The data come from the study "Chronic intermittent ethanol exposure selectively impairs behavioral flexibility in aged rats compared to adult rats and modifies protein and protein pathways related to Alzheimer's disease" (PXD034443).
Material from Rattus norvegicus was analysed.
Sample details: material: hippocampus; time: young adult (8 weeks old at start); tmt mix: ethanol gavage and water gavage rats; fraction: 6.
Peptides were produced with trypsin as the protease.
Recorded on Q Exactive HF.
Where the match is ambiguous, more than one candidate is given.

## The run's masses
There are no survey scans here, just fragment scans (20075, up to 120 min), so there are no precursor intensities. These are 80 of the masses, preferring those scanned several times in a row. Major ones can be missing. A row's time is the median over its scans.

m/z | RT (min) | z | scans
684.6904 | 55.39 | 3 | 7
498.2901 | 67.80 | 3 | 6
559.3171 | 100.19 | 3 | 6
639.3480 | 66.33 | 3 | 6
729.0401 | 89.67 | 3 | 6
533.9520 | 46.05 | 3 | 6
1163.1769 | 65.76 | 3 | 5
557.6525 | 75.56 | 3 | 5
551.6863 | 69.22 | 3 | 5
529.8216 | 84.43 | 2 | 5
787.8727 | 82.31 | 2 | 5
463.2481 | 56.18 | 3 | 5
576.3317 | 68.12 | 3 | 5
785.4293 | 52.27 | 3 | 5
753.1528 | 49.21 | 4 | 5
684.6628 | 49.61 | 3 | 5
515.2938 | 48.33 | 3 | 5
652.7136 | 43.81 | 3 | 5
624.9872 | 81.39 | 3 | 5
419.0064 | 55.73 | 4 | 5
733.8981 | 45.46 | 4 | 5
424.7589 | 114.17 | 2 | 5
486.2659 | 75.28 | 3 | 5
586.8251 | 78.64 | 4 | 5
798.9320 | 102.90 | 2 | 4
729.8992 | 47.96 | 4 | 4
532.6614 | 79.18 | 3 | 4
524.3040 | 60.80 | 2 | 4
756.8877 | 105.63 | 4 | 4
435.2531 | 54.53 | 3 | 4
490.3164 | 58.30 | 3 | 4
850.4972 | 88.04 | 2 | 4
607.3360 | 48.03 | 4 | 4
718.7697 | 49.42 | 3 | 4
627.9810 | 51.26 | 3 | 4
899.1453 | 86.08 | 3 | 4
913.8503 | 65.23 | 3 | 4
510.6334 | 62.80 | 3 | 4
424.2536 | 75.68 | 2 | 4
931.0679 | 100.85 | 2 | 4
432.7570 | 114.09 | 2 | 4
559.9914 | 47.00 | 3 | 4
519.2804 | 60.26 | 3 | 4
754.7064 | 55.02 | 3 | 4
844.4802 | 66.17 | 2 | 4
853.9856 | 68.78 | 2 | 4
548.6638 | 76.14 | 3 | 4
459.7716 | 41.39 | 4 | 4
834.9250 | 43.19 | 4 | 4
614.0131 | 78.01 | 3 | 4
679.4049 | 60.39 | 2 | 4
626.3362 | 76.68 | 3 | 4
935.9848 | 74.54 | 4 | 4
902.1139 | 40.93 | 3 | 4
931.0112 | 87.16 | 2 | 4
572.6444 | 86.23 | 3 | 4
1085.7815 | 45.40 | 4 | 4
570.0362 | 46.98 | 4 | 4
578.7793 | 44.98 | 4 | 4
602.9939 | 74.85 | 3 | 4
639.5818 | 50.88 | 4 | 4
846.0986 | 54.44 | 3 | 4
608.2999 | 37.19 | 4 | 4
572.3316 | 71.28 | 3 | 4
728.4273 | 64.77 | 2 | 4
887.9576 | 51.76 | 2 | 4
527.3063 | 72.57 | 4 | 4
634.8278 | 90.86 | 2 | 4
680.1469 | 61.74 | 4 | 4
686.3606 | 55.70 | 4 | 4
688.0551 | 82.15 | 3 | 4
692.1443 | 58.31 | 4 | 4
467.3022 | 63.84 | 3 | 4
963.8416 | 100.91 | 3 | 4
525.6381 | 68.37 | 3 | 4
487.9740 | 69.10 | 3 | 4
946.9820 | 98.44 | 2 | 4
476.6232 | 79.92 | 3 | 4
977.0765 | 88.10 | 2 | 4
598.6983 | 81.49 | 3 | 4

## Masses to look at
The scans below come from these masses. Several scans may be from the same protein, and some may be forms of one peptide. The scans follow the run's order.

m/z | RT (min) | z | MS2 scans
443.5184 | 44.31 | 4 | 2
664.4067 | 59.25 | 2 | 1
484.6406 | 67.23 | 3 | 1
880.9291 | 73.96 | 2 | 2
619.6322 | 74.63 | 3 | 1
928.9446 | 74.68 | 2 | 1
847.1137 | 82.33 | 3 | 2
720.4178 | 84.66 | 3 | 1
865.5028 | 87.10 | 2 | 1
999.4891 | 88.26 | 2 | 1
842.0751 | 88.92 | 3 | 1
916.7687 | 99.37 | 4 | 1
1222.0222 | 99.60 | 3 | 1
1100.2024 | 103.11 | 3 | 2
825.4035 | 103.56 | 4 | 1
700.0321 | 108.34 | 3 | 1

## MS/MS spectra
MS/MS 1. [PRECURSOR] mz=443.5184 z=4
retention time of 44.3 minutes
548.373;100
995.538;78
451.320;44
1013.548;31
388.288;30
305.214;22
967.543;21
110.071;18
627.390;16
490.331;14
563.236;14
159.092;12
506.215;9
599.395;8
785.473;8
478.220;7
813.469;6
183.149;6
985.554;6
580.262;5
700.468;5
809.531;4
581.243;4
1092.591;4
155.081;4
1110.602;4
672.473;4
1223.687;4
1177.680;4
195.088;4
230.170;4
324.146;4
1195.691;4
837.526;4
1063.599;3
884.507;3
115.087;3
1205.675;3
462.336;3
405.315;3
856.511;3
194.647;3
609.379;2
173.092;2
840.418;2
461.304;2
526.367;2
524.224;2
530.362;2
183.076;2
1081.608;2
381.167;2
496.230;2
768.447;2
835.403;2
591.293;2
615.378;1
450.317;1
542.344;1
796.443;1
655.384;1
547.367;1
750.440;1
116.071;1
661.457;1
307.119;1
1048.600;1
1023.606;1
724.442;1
Interpretation: EAWHGK(tmtpro)PLPK(tmtpro) (confident, 99%)
Protein: Transketolase (Tkt, P50137)
Fragment annotation: 110.07 imm. H, 159.09 imm. W, 173.09 a2, 183.08 b2-H2O, 195.09 HG internal, 305.21 tag ion, 324.15 WH internal, 381.17 WHG internal, 451.32 y1, 462.34 GK(tmtpro)-CO internal, 490.33 GK(tmtpro) internal, 496.23 a4, 506.22 b4-H2O, 524.22 b4, 530.36 y2-H2O, 548.37 y2, 563.24 b5-H2O, 581.24 b5, 627.39 HGK(tmtpro) internal, 661.46 y3, 700.47 GK(tmtpro)PL internal, 724.44 HGK(tmtpro)P internal, 813.47 WHGK(tmtpro) internal, 985.55 a6, 995.54 b6-H2O, 1013.55 b6, 1092.59 b7-H2O, 1110.60 b7, 1195.69 a8, 1205.68 b8-H2O, 1223.69 b8

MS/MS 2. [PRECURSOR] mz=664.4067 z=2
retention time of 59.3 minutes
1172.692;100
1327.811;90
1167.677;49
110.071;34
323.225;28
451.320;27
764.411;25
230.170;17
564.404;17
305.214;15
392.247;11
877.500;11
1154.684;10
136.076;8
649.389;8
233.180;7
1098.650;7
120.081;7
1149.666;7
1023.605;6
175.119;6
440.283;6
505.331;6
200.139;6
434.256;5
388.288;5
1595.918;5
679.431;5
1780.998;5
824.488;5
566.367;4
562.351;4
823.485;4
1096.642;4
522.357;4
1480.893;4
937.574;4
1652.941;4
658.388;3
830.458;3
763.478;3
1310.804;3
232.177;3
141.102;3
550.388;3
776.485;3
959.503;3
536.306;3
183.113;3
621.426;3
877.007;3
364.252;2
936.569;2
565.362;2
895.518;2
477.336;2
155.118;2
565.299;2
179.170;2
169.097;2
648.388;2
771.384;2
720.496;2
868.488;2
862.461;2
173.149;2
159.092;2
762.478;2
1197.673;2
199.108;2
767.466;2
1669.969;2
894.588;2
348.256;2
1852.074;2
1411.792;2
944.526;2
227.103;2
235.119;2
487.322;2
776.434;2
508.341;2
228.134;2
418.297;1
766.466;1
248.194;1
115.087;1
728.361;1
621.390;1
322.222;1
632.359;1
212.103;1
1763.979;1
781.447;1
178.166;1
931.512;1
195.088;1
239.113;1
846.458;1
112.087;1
Interpretation: (tmtpro)-SLGSDLK(tmtpro) (doubtful, 35%) or (tmtpro)-SIGSDLK(tmtpro) (doubtful, 30%) or (tmtpro)-SLGSDIK(tmtpro) (doubtful, 30%)
Mass alone cannot separate the I and L versions.
Protein: Immunoglobulin heavy constant epsilon (IGHE, P01855)
Fragment annotation for the leading candidate: 305.21 tag ion, 364.25 a1, 392.25 b1, 451.32 y1, 477.34 a2, 487.32 b2-H2O, 505.33 b2, 562.35 b3, 564.40 y2, 621.39 a4, 649.39 b4, 679.43 y3, 764.41 b5, 766.47 y4, 823.49 y5, 877.50 b6, 936.57 y6, 1327.81 precursor

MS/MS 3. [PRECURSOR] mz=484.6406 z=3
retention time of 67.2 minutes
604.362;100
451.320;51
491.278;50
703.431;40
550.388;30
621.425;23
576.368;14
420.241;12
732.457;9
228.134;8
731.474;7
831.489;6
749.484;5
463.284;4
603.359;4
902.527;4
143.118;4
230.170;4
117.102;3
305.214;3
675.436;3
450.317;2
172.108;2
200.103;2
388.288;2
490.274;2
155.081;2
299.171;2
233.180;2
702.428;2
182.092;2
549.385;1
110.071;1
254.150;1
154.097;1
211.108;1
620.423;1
Interpretation: (tmtpro)-DAIVQAVK(tmtpro) (confident, 99%)
Protein: Transketolase (Tkt, P50137)
Fragment annotation: 172.11 QA-CO internal, 200.10 QA internal, 228.13 VQ internal, 299.17 VQA internal, 305.21 tag ion, 420.24 b1, 451.32 y1, 463.28 a2, 491.28 b2, 550.39 y2, 576.37 a3, 604.36 b3, 621.43 y3, 675.44 a4, 703.43 b4, 731.47 y4-H2O, 732.46 y4-NH3, 749.48 y4, 831.49 b5, 902.53 b6

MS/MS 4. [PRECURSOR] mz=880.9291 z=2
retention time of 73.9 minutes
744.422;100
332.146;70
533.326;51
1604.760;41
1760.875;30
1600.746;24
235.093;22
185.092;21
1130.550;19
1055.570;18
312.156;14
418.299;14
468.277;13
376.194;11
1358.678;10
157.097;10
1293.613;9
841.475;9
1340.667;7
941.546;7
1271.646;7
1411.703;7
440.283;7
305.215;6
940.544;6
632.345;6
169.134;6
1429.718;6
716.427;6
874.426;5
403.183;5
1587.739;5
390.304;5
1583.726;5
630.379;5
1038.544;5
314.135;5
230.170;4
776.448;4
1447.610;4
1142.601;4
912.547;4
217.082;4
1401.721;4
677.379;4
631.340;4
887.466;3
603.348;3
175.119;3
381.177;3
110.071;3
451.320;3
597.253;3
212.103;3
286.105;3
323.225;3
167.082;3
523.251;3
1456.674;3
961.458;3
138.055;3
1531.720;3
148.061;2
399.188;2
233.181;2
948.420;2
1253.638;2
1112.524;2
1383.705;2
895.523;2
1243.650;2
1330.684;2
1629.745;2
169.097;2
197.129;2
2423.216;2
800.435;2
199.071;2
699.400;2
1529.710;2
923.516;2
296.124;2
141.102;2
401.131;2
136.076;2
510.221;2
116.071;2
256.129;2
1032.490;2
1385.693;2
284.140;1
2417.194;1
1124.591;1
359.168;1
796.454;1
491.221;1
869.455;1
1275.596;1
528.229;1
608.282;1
Interpretation: (tmtpro)-IDPNPVDSESAPSE (confident, 99%)
Protein: TIP41-like protein (Tiprl, A2VCX1)
Fragment annotation: 141.10 AP-CO internal, 148.06 y1, 157.10 PS-CO internal, 167.08 PS-H2O internal, 169.10 AP internal, 169.13 PV-CO internal, 185.09 PS internal, 197.13 PV internal, 212.10 PN internal, 217.08 y2-H2O, 235.09 y2, 256.13 SAP internal, 305.22 tag ion, 312.16 PVD internal, 314.14 y3-H2O, 332.15 y3, 390.30 a1, 399.19 PVDS internal, 403.18 y4, 418.30 b1, 523.25 PNPVD internal, 528.23 PVDSE internal, 533.33 b2, 630.38 b3, 716.43 a4, 744.42 b4, 841.48 b5, 912.55 a6, 923.52 b6-NH3, 940.54 b6, 941.55 b6+i, 1038.54 b7-NH3, 1055.57 b7, 1124.59 b8-H2O, 1142.60 b8, 1243.65 a9, 1253.64 b9-H2O, 1271.65 b9, 1330.68 a10, 1340.67 b10-H2O, 1358.68 b10, 1401.72 a11, 1411.70 b11-H2O, 1429.72 b11

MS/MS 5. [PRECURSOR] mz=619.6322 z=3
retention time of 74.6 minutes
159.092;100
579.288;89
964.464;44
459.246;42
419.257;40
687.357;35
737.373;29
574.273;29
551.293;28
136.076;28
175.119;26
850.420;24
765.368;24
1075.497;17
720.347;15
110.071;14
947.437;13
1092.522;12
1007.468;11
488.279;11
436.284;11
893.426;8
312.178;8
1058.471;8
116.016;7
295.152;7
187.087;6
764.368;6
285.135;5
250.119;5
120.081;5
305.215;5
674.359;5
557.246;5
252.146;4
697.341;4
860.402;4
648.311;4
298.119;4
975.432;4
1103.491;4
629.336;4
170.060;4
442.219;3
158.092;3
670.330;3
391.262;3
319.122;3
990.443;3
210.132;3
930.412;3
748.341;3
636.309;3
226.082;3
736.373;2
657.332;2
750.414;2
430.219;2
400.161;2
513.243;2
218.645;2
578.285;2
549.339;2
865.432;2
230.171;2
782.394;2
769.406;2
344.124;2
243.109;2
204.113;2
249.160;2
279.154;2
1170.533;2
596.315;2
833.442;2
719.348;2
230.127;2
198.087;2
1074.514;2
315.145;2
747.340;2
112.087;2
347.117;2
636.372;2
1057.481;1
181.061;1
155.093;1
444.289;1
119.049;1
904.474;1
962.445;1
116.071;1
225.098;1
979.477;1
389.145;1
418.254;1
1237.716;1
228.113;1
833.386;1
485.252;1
Interpretation: (tmtpro)-NC(cam)WQNYLDFHR (confident, 99%)
Protein: Cytochrome c oxidase subunit 6B1 (Cox6b1, A6JA04)
Fragment annotation: 110.07 imm. H, 112.09 imm. R-NH3, 120.08 imm. F, 136.08 imm. Y, 158.09 y1-NH3, 159.09 imm. W, 175.12 y1, 230.13 y3(2+), 243.11 QN internal, 285.14 FH internal, 295.15 y2-NH3, 305.22 tag ion, 312.18 y2, 315.15 WQ internal, 319.12 C(cam)W-CO internal, 347.12 C(cam)W internal, 391.26 a1, 400.16 DFH internal, 419.26 b1, 442.22 y3-NH3, 459.25 y3, 513.24 LDFH internal, 551.29 a2, 557.25 y4-NH3, 574.27 y4, 579.29 b2, 670.33 y5-NH3, 687.36 y5, 737.37 a3, 748.34 b3-NH3, 765.37 b3, 833.39 y6-NH3, 850.42 y6, 865.43 a4, 893.43 b4, 947.44 y7-NH3, 964.46 y7, 979.48 a5, 990.44 b5-NH3, 1007.47 b5, 1074.51 y8-H2O, 1075.50 y8-NH3, 1092.52 y8, 1170.53 b6

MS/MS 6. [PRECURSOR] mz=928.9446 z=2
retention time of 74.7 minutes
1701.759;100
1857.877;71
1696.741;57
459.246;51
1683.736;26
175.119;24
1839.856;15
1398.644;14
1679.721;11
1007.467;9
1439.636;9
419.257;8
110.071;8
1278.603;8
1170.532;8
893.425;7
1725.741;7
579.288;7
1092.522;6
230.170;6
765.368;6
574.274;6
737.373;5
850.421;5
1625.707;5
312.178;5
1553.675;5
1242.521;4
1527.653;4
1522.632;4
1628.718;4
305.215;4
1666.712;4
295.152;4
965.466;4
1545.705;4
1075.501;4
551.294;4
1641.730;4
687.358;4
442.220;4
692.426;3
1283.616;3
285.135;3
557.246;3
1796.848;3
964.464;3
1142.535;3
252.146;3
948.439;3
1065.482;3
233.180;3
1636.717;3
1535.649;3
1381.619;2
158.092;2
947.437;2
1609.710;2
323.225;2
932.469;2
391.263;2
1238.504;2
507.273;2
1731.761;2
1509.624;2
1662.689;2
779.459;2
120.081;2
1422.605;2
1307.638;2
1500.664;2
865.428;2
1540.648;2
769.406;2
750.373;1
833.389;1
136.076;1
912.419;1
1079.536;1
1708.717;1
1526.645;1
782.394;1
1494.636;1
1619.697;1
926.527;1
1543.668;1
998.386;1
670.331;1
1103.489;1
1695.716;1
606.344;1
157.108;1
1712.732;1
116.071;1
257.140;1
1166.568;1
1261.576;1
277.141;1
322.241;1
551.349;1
Same neutral mass as scan 5, in a different charge state and at about the same time. The peaks in common include that scan's y1, y2, y3, y4, y5, y6, y7 and y8.
Interpretation: (tmtpro)-NC(cam)WQNYLDFHR (confident, 99%)
Protein: Cytochrome c oxidase subunit 6B1 (Cox6b1, A6JA04)
Fragment annotation: 110.07 imm. H, 120.08 imm. F, 136.08 imm. Y, 157.11 y1-H2O, 158.09 y1-NH3, 175.12 y1, 295.15 y2-NH3, 305.22 tag ion, 312.18 y2, 391.26 a1, 419.26 b1, 442.22 y3-NH3, 459.25 y3, 551.29 a2, 557.25 y4-NH3, 574.27 y4, 579.29 b2, 670.33 y5-NH3, 687.36 y5, 737.37 a3, 765.37 b3, 833.39 y6-NH3, 850.42 y6, 865.43 a4, 893.43 b4, 947.44 y7-NH3, 948.44 y7-NH3+i, 964.46 y7, 1007.47 b5, 1075.50 y8-NH3, 1092.52 y8, 1142.54 a6, 1170.53 b6, 1261.58 y9-NH3, 1278.60 y9, 1283.62 b7, 1381.62 b8-NH3, 1398.64 b8, 1545.71 b9

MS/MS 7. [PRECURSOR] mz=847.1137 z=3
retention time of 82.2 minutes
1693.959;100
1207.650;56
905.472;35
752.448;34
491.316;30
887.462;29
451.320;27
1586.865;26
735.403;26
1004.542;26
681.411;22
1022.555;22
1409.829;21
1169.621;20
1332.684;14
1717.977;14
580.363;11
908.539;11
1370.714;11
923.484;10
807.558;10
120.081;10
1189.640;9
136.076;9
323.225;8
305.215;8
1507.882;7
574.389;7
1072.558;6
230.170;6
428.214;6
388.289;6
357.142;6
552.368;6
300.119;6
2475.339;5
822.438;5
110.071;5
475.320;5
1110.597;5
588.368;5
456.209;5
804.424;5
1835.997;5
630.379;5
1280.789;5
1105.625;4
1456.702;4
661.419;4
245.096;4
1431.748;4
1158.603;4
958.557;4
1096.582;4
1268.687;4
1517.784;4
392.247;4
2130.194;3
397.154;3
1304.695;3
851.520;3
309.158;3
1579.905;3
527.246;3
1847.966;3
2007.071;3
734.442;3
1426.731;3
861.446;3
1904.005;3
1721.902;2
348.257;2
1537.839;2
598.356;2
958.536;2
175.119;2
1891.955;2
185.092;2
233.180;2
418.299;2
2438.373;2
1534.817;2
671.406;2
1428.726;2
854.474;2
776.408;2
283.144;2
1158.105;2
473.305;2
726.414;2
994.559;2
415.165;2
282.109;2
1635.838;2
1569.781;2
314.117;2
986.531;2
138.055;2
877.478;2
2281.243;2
Interpretation: (tmtpro)-SVPM(ox)STVFYPSDGVATEK(tmtpro) (confident, 99%)
Protein: Transketolase (Tkt, P50137)
Fragment annotation: 120.08 imm. F, 136.08 imm. Y, 185.09 PS internal, 245.10 PM(ox) internal, 282.11 PSD-H2O internal, 300.12 PSD internal, 305.22 tag ion, 357.14 PSDG internal, 392.25 b1, 451.32 y1, 456.21 PSDGV internal, 473.31 b2-H2O, 491.32 b2, 527.25 PSDGVA internal, 580.36 y2, 588.37 b3, 671.41 b4-CH4SO, 681.41 y3, 734.44 y4-H2O, 735.40 b4, 752.45 y4, 804.42 b5-H2O, 822.44 b5, 851.52 y5, 905.47 b6-H2O, 908.54 y6, 923.48 b6, 958.56 b7-CH4SO, 994.56 a7, 1004.54 b7-H2O, 1022.56 b7, 1105.63 b8-CH4SO, 1110.60 y8, 1169.62 b8, 1189.64 y9-H2O, 1207.65 y9, 1268.69 b9-CH4SO, 1304.70 a9, 1332.68 b9, 1370.71 y10, 1517.78 y11
Probable co-eluting peptide: (tmtpro)-AK(tmtpro)PVFEEPPNPTNVEASLQQM(ox)K(tmtpro) (4+, m/z 846.47): 598.36 y2, 726.41 y3, 854.47 y4, 1280.79 b6, 1409.83 b7, 1717.98 b10

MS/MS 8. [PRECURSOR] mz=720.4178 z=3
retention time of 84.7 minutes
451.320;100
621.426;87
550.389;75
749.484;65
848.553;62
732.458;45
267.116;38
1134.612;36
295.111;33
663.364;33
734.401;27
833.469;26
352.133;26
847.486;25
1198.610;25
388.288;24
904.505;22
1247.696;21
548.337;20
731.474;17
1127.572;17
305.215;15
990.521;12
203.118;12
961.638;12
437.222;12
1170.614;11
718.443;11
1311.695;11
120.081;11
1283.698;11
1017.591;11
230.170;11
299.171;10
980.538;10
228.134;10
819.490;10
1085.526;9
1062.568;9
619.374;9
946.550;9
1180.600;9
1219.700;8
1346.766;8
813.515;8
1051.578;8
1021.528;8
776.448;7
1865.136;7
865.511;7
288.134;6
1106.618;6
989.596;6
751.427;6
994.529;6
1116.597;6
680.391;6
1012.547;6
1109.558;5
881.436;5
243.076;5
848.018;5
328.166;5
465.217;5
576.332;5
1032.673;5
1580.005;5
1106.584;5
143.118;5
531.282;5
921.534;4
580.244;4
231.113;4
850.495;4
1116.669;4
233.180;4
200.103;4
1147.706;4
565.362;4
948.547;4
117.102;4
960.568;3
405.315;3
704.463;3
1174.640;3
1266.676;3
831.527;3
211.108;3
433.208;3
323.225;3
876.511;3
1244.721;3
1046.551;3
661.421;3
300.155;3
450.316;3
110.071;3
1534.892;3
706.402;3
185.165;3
Against scan 3, this peptide measures about 707.33 Da heavier. The peaks in common include scan 3's y1, y2, y3 and y4. Shifted by that mass: scan 3's b1 to 1127.57 (b7 here), b2 to 1198.61 (b8 here), b3 to 1311.70 (b9 here).
Interpretation: M(ox)FGIDK(tmtpro)DAIVQAVK(tmtpro) (confident, 99%)
Protein: Transketolase (Tkt, P50137)
Fragment annotation: 120.08 imm. F, 200.10 QA internal, 228.13 VQ internal, 231.11 b2-CH4SO, 267.12 a2, 288.13 b3-CH4SO, 295.11 b2, 299.17 VQA internal, 300.16 DAI internal, 305.22 tag ion, 352.13 b3, 433.21 FGID internal, 437.22 a4, 451.32 y1, 465.22 b4, 548.34 DK(tmtpro) internal, 550.39 y2, 580.24 b5, 619.37 K(tmtpro)DA internal, 621.43 y3, 661.42 IDK(tmtpro) internal, 663.36 DK(tmtpro)D internal, 718.44 GIDK(tmtpro) internal, 731.47 y4-H2O, 732.46 y4-NH3, 734.40 DK(tmtpro)DA internal, 749.48 y4, 776.45 IDK(tmtpro)D internal, 831.53 y5-NH3, 848.02 y10(2+), 848.55 y5, 948.55 b6-CH4SO, 961.64 y6, 994.53 b6-H2O, 1012.55 b6, 1032.67 y7, 1109.56 b7-H2O, 1127.57 b7, 1134.61 b8-CH4SO, 1147.71 y8, 1170.61 a8, 1180.60 b8-H2O, 1198.61 b8, 1247.70 b9-CH4SO, 1283.70 a9, 1311.70 b9, 1346.77 b10-CH4SO, 1580.01 y9, 1865.14 y12

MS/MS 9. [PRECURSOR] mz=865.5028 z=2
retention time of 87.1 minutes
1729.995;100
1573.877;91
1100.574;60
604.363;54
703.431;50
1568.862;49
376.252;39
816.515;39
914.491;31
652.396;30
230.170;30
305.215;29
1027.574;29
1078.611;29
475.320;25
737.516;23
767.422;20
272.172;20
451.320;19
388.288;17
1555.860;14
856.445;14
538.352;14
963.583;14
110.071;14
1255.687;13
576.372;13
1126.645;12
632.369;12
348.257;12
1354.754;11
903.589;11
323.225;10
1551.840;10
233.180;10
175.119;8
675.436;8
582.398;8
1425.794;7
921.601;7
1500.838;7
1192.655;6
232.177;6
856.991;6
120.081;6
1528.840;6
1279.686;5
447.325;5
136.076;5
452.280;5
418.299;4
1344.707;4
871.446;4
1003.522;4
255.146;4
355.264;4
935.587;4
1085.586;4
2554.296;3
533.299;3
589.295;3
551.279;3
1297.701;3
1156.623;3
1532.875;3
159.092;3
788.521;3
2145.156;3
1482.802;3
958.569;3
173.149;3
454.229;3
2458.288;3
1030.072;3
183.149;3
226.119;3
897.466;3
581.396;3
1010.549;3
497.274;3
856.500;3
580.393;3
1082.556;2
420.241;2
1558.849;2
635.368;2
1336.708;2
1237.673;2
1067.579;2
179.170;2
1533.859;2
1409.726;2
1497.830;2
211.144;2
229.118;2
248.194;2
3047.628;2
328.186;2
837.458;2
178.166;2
Interpretation: (tmtpro)-AVEVLFDNSK(tmtpro) (confident, 99%)
Protein: Ribosomal L1 domain-containing protein 1 (Rsl1d1, A0A0G2JY68)
Fragment annotation: 120.08 imm. F, 229.12 VE internal, 305.22 tag ion, 328.19 VEV internal, 348.26 a1, 376.25 b1, 447.33 a2, 451.32 y1, 475.32 b2, 538.35 y2, 576.37 a3, 604.36 b3, 635.37 y3-NH3, 652.40 y3, 675.44 a4, 703.43 b4, 767.42 y4, 788.52 a5, 816.52 b5, 856.50 precursor-H2O(2+), 856.99 precursor-NH3(2+), 897.47 y5-NH3, 914.49 y5, 935.59 a6, 963.58 b6, 1010.55 y6-NH3, 1027.57 y6, 1078.61 b7, 1126.65 y7, 1192.66 b8, 1237.67 y8-H2O, 1255.69 y8, 1279.69 b9, 1354.75 y9, 1730.00 precursor

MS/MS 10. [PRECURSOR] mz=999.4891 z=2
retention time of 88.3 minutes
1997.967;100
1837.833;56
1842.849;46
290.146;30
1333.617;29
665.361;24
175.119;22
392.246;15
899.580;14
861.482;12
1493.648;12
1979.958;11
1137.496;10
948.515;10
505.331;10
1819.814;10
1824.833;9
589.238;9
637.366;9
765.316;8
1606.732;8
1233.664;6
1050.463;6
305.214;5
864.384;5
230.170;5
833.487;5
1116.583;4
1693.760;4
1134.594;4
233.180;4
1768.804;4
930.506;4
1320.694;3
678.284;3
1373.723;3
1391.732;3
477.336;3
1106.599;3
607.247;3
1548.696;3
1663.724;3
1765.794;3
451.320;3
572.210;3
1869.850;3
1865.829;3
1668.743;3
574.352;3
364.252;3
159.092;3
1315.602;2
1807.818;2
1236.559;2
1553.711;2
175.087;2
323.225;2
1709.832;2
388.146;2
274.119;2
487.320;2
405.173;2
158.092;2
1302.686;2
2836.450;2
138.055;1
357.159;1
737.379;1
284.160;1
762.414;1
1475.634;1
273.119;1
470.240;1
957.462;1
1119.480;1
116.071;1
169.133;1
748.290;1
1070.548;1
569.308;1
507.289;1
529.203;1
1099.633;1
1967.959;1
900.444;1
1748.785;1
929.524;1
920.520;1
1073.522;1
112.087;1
Interpretation: (tmtpro)-SLC(cam)PVSWVSAW(ox)DDR (fairly confident, 90%)
Protein: Cytochrome c oxidase subunit 6B1 (Cox6b1, A6JA04)
Fragment annotation: 112.09 imm. R-NH3, 158.09 y1-NH3, 159.09 imm. W, 175.12 y1, 273.12 y2-NH3, 274.12 SW internal, 284.16 PVS internal, 290.15 y2, 305.21 tag ion, 357.16 C(cam)PV internal, 364.25 a1, 388.15 y3-NH3, 392.25 b1, 405.17 y3, 470.24 LC(cam)PV internal, 477.34 a2, 487.32 b2-H2O, 505.33 b2, 569.31 PVSWV internal, 589.24 y4-H2O, 607.25 y4, 637.37 a3, 665.36 b3, 678.28 y5, 748.29 y6-NH3, 762.41 b4, 765.32 y6, 833.49 a5, 861.48 b5, 864.38 y7, 920.52 a6, 930.51 b6-H2O, 948.52 b6, 1050.46 y8, 1106.60 a7, 1116.58 b7-H2O, 1119.48 y9-H2O, 1134.59 b7, 1137.50 y9, 1233.66 b8, 1236.56 y10, 1302.69 b9-H2O, 1315.60 y11-H2O, 1320.69 b9, 1333.62 y11, 1373.72 b10-H2O, 1391.73 b10, 1475.63 y12-H2O, 1493.65 y12, 1606.73 y13, 1997.97 precursor

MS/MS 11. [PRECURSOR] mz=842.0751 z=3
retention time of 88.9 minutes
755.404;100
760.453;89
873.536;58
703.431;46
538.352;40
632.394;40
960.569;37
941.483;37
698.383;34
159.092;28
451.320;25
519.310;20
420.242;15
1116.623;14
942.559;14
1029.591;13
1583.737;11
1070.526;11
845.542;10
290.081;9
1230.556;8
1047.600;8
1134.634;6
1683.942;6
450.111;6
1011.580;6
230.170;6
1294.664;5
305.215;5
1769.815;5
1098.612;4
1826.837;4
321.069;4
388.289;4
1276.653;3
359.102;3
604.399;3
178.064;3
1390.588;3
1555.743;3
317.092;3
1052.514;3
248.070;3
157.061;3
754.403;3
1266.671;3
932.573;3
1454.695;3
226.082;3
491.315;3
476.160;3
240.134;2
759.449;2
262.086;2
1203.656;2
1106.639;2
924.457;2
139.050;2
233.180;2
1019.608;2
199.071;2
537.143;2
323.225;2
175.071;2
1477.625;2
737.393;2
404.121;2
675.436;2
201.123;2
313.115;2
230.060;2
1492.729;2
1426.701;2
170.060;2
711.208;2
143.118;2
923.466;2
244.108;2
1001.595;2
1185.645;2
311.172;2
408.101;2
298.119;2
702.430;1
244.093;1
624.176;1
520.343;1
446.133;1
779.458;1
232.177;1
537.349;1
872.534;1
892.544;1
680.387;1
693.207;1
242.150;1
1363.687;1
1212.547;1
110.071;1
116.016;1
Interpretation: (tmtpro)-DVLAGLSSSC(cam)C(cam)EWGC(cam)SK(tmtpro) (confident, 99%)
Protein: Relaxin-3 (Rln3, Q8BFS3)
Fragment annotation: 157.06 SS-H2O internal, 159.09 imm. W, 175.07 SS internal, 201.12 LS internal, 230.06 SC(cam)-H2O internal, 242.15 LAG internal, 244.11 WG internal, 248.07 SC(cam) internal, 262.09 C(cam)E-CO internal, 290.08 C(cam)E internal, 305.22 tag ion, 321.07 C(cam)C(cam) internal, 408.10 SC(cam)C(cam) internal, 420.24 b1, 450.11 C(cam)C(cam)E internal, 451.32 y1, 476.16 C(cam)EW internal, 491.32 a2, 519.31 b2, 520.34 y2-H2O, 537.14 SC(cam)C(cam)E internal, 538.35 y2, 604.40 a3, 632.39 b3, 675.44 a4, 698.38 y3, 703.43 b4, 737.39 y4-H2O, 755.40 y4, 760.45 b5, 845.54 a6, 873.54 b6, 923.47 y5-H2O, 924.46 y5-NH3, 932.57 a7, 941.48 y5, 942.56 b7-H2O, 960.57 b7, 1019.61 a8, 1029.59 b8-H2O, 1047.60 b8, 1052.51 y6-H2O, 1070.53 y6, 1106.64 a9, 1116.62 b9-H2O, 1134.63 b9, 1212.55 y7-H2O, 1230.56 y7, 1266.67 a10, 1276.65 b10-H2O, 1294.66 b10, 1390.59 y8, 1426.70 a11, 1454.70 b11, 1477.63 y9, 1555.74 a12, 1583.74 b12, 1769.82 b13, 1826.84 b14

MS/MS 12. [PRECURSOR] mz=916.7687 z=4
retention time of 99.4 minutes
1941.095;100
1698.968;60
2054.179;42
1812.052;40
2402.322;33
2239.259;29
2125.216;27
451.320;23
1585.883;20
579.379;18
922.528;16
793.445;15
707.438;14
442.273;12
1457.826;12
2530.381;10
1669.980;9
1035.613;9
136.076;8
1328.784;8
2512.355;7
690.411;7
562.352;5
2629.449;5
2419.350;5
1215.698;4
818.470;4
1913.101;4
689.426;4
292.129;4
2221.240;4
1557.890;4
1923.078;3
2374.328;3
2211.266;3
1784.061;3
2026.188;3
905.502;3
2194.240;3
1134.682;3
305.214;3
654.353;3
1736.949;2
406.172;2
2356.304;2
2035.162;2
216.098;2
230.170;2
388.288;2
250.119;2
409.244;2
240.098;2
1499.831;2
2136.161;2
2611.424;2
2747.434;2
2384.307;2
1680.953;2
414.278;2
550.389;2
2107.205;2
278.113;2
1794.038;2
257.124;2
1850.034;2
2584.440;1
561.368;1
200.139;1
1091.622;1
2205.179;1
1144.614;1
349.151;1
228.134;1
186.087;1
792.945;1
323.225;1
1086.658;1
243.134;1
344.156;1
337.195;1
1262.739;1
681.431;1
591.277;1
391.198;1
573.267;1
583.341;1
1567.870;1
Interpretation: (tmtpro)-HPDK(tmtpro)EIEQLIELANYQVLSQQQK(tmtpro) (confident, 99%)
Protein: Sodium/calcium exchanger 1 (Slc8a1, Q01728)
Fragment annotation: 136.08 imm. Y, 186.09 AN internal, 200.14 QV-CO internal, 216.10 SQ internal, 228.13 QV internal, 243.13 EI internal, 250.12 NY-CO internal, 257.12 QQ internal, 278.11 NY internal, 292.13 YQ internal, 305.21 tag ion, 344.16 SQQ internal, 349.15 ANY internal, 391.20 YQV internal, 406.17 NYQ internal, 414.28 a1, 442.27 b1, 451.32 y1, 561.37 y2-H2O, 562.35 y2-NH3, 579.38 y2, 654.35 b3, 689.43 y3-H2O, 690.41 y3-NH3, 707.44 y3, 793.45 b8(2+), 818.47 y4-NH3, 905.50 y5-NH3, 922.53 y5, 1035.61 y6, 1086.66 b4, 1134.68 y7, 1215.70 b5, 1262.74 y8, 1328.78 b6, 1457.83 b7, 1557.89 a8, 1567.87 b8-H2O, 1585.88 b8, 1680.95 b9-H2O, 1698.97 b9, 1784.06 a10, 1794.04 b10-H2O, 1812.05 b10, 1913.10 a11, 1923.08 b11-H2O, 1941.10 b11, 2026.19 a12, 2054.18 b12, 2107.21 b13-H2O, 2125.22 b13, 2211.27 a14, 2221.24 b14-H2O, 2239.26 b14, 2374.33 a15, 2384.31 b15-H2O, 2402.32 b15, 2512.36 b16-H2O, 2530.38 b16, 2611.42 b17-H2O, 2629.45 b17

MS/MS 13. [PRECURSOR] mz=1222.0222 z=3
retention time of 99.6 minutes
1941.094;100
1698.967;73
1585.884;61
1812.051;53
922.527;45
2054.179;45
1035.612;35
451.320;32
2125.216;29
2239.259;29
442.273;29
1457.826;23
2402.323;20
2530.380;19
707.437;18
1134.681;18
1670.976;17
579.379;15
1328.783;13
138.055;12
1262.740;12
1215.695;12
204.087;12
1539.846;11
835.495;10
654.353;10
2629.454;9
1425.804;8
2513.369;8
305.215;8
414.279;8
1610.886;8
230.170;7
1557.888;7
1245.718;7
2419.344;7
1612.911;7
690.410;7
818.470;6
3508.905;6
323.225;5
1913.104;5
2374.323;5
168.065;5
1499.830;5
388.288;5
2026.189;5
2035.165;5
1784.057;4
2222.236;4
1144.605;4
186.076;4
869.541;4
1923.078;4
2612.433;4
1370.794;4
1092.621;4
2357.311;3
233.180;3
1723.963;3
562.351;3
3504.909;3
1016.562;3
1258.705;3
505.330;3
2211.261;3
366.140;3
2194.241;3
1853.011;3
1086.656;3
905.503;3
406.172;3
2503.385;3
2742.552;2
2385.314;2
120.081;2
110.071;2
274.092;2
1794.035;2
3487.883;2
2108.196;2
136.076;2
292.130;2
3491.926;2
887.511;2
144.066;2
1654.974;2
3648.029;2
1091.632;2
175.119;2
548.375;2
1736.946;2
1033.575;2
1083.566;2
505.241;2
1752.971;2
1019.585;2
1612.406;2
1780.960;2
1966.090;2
Same neutral mass as scan 12, at another charge and at about the same time. Recurring here: that scan's b17, y1, y2, y3, y5, y6, y7 and y8.
Interpretation: (tmtpro)-HPDK(tmtpro)EIEQLIELANYQVLSQQQK(tmtpro) (confident, 99%)
Protein: Sodium/calcium exchanger 1 (Slc8a1, Q01728)
Fragment annotation: 110.07 imm. H, 136.08 imm. Y, 292.13 YQ internal, 305.22 tag ion, 406.17 NYQ internal, 414.28 a1, 442.27 b1, 451.32 y1, 505.24 NYQV internal, 562.35 y2-NH3, 579.38 y2, 654.35 b3, 690.41 y3-NH3, 707.44 y3, 818.47 y4-NH3, 835.50 y4, 887.51 PDK(tmtpro)EI internal, 905.50 y5-NH3, 922.53 y5, 1016.56 PDK(tmtpro)EIE internal, 1035.61 y6, 1086.66 b4, 1134.68 y7, 1215.70 b5, 1245.72 y8-NH3, 1262.74 y8, 1328.78 b6, 1425.80 y9, 1457.83 b7, 1539.85 y10, 1557.89 a8, 1585.88 b8, 1610.89 y11, 1670.98 a9, 1698.97 b9, 1723.96 y12, 1784.06 a10, 1794.04 b10-H2O, 1812.05 b10, 1853.01 y13, 1913.10 a11, 1923.08 b11-H2O, 1941.09 b11, 1966.09 y14, 2026.19 a12, 2054.18 b12, 2108.20 b13-NH3, 2125.22 b13, 2211.26 a14, 2222.24 b14-NH3, 2239.26 b14, 2374.32 a15, 2385.31 b15-NH3, 2402.32 b15, 2513.37 b16-NH3, 2530.38 b16, 2612.43 b17-NH3, 2629.45 b17, 2742.55 b18

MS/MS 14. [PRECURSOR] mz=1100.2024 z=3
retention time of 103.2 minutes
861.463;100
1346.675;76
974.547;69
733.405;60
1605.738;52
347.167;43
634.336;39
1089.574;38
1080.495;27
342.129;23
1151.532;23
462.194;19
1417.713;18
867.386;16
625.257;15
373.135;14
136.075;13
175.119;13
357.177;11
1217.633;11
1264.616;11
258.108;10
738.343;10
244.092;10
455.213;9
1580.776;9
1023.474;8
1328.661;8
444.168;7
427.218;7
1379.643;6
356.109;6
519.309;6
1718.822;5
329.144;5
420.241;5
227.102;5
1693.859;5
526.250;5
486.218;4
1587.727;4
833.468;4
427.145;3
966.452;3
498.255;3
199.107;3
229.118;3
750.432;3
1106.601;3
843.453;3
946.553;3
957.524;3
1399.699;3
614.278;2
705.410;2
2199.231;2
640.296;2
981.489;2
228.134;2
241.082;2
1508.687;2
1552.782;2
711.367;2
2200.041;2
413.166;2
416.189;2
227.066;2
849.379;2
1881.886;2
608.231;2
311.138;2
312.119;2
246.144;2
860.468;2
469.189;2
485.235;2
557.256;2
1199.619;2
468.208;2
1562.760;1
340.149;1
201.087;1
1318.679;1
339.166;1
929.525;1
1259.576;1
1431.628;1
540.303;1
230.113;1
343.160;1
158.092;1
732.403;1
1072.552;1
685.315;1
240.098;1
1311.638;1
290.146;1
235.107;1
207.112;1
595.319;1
Interpretation: (tmtpro)-DVDVQIDQEAYLPEDIAGGVEIYN(deam)GDR (confident, 99%)
Protein: a variant or close relative of V-type proton ATPase subunit E 1 (Atp6v1e1, Q6PCU2)
Fragment annotation: 136.08 imm. Y, 158.09 y1-NH3, 175.12 y1, 199.11 PE-CO internal, 201.09 EA internal, 207.11 AY-CO internal, 227.10 PE internal, 228.13 VQ internal, 229.12 ID internal, 230.11 QE-CO internal, 235.11 AY internal, 240.10 QE-H2O internal, 244.09 DQ internal, 258.11 QE internal, 290.15 y2, 329.14 QEA internal, 342.13 PED internal, 343.16 DVQ internal, 347.17 y3, 357.18 QID internal, 373.14 DQE internal, 420.24 b1, 455.21 LPED internal, 462.19 y4, 485.24 QIDQ internal, 486.22 IDQE internal, 519.31 b2, 526.25 PEDIA internal, 608.23 y5-NH3, 625.26 y5, 634.34 b3, 705.41 a4, 733.41 b4, 738.34 y6, 833.47 a5, 843.45 b5-H2O, 849.38 y7-H2O, 861.46 b5, 867.39 y7, 946.55 a6, 957.52 b6-NH3, 966.45 y8, 974.55 b6, 1023.47 y9, 1072.55 b7-NH3, 1080.50 y10, 1089.57 b7, 1151.53 y11, 1199.62 b8-H2O, 1217.63 b8, 1264.62 y12, 1318.68 a9, 1328.66 b9-H2O, 1346.68 b9, 1379.64 y13, 1399.70 b10-H2O, 1417.71 b10, 1508.69 y14, 1552.78 a11, 1562.76 b11-H2O, 1580.78 b11, 1587.73 y15-H2O, 1605.74 y15, 1693.86 b12, 1718.82 y16, 1881.89 y17

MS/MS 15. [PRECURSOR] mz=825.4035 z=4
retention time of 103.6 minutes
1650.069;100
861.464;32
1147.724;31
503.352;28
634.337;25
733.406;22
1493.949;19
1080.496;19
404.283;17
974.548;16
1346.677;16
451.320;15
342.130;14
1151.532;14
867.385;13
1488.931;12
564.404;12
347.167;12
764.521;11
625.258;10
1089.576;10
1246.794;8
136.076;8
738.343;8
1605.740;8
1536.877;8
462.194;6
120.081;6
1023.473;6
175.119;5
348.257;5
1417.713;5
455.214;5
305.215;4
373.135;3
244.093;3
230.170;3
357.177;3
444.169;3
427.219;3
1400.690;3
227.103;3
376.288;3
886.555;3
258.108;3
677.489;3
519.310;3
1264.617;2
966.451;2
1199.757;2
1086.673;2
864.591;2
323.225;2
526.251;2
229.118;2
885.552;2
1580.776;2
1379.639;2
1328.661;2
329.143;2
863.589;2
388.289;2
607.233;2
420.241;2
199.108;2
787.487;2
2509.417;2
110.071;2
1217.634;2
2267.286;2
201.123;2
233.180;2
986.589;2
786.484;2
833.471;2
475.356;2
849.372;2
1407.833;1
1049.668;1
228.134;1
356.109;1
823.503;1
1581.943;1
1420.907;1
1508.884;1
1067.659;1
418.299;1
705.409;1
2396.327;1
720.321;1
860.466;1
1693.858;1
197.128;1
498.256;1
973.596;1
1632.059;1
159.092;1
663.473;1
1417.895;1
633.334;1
Same neutral mass as scan 14, in a different charge state and at about the same time. Recurring here: that scan's y7, y8, y9, y10, y11, y12, y13 and y15.
Interpretation: (tmtpro)-DVDVQIDQEAYLPEDIAGGVEIYN(deam)GDR (confident, 99%)
Protein: a variant or close relative of V-type proton ATPase subunit E 1 (Atp6v1e1, Q6PCU2)
Fragment annotation: 136.08 imm. Y, 175.12 y1, 305.22 tag ion, 329.14 QEA internal, 342.13 PED internal, 347.17 y3, 357.18 QID internal, 373.14 DQE internal, 420.24 b1, 444.17 DQEA internal, 455.21 LPED internal, 462.19 y4, 519.31 b2, 526.25 PEDIA internal, 625.26 y5, 634.34 b3, 705.41 a4, 733.41 b4, 738.34 y6, 833.47 a5, 849.37 y7-H2O, 861.46 b5, 867.39 y7, 966.45 y8, 974.55 b6, 1023.47 y9, 1080.50 y10, 1089.58 b7, 1151.53 y11, 1217.63 b8, 1264.62 y12, 1328.66 b9-H2O, 1346.68 b9, 1379.64 y13, 1400.69 b10-NH3, 1417.71 b10, 1580.78 b11, 1605.74 y15, 1693.86 b12

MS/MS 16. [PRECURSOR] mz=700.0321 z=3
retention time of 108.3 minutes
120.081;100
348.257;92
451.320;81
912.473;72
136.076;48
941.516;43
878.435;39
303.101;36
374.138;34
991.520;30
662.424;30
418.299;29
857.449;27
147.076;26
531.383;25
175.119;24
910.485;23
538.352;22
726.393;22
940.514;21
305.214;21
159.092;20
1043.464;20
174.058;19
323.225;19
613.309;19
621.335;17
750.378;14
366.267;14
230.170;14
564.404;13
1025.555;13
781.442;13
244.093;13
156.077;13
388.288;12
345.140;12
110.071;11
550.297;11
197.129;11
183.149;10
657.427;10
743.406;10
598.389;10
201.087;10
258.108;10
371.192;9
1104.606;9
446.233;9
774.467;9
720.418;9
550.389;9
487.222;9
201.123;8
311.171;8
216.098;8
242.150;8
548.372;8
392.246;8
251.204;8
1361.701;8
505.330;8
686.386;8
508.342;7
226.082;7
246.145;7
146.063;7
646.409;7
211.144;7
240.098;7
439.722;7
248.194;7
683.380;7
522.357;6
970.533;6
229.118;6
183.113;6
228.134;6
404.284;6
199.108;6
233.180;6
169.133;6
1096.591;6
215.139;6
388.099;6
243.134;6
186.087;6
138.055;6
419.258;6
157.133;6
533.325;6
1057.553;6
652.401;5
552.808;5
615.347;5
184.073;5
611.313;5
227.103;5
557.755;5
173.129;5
Interpretation: (tmtpro)-NMAEQIIQEIYSQVQ (fairly confident, 90%)
Protein: Transketolase (Tkt, P50137)
Fragment annotation: 136.08 imm. Y, 147.08 y1, 228.13 y2-H2O, 229.12 y2-NH3, 246.15 y2, 305.21 tag ion, 419.26 b1, 550.30 b2, 621.34 b3, 750.38 b4, 878.44 b5, 991.52 b6, 1104.61 b7, 1361.70 b9

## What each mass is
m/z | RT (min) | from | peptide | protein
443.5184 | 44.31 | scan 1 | EAWHGK(tmtpro)PLPK(tmtpro) | Tkt
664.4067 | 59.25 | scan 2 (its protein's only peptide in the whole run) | (tmtpro)-SLGSDLK(tmtpro) (I or L uncertain) | IGHE (rests on one peptide)
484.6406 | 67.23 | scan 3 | (tmtpro)-DAIVQAVK(tmtpro) | Tkt
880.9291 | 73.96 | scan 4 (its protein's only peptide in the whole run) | (tmtpro)-IDPNPVDSESAPSE | Tiprl (rests on one peptide)
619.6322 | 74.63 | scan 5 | (tmtpro)-NC(cam)WQNYLDFHR | Cox6b1
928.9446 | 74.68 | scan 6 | (tmtpro)-NC(cam)WQNYLDFHR | Cox6b1
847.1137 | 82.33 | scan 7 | (tmtpro)-SVPM(ox)STVFYPSDGVATEK(tmtpro) | Tkt
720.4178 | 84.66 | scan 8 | M(ox)FGIDK(tmtpro)DAIVQAVK(tmtpro) | Tkt
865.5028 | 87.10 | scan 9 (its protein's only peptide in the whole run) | (tmtpro)-AVEVLFDNSK(tmtpro) | Rsl1d1 (rests on one peptide)
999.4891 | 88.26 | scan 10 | (tmtpro)-SLC(cam)PVSWVSAW(ox)DDR | Cox6b1
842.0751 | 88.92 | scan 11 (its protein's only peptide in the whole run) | (tmtpro)-DVLAGLSSSC(cam)C(cam)EWGC(cam)SK(tmtpro) | Rln3 (rests on one peptide)
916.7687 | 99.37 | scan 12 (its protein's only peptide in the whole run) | (tmtpro)-HPDK(tmtpro)EIEQLIELANYQVLSQQQK(tmtpro) | Slc8a1 (rests on one peptide)
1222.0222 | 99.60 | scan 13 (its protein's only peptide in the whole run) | (tmtpro)-HPDK(tmtpro)EIEQLIELANYQVLSQQQK(tmtpro) | Slc8a1 (rests on one peptide)
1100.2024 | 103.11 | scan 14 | (tmtpro)-DVDVQIDQEAYLPEDIAGGVEIYN(deam)GDR | a variant or close relative of Atp6v1e1
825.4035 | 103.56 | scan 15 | (tmtpro)-DVDVQIDQEAYLPEDIAGGVEIYN(deam)GDR | a variant or close relative of Atp6v1e1
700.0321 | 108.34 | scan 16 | (tmtpro)-NMAEQIIQEIYSQVQ | Tkt

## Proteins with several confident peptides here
- Scans 1, 3, 7, 8 and 16: 5 peptides of Transketolase (Tkt, P50137). These scans cover residues 255-279, 439-456 and 604-617 of its 623 residues.
- Scans 5, 6 and 10: 2 peptides of Cytochrome c oxidase subunit 6B1 (Cox6b1, A6JA04). These scans cover residues 29-39 and 63-76 of its 85 residues.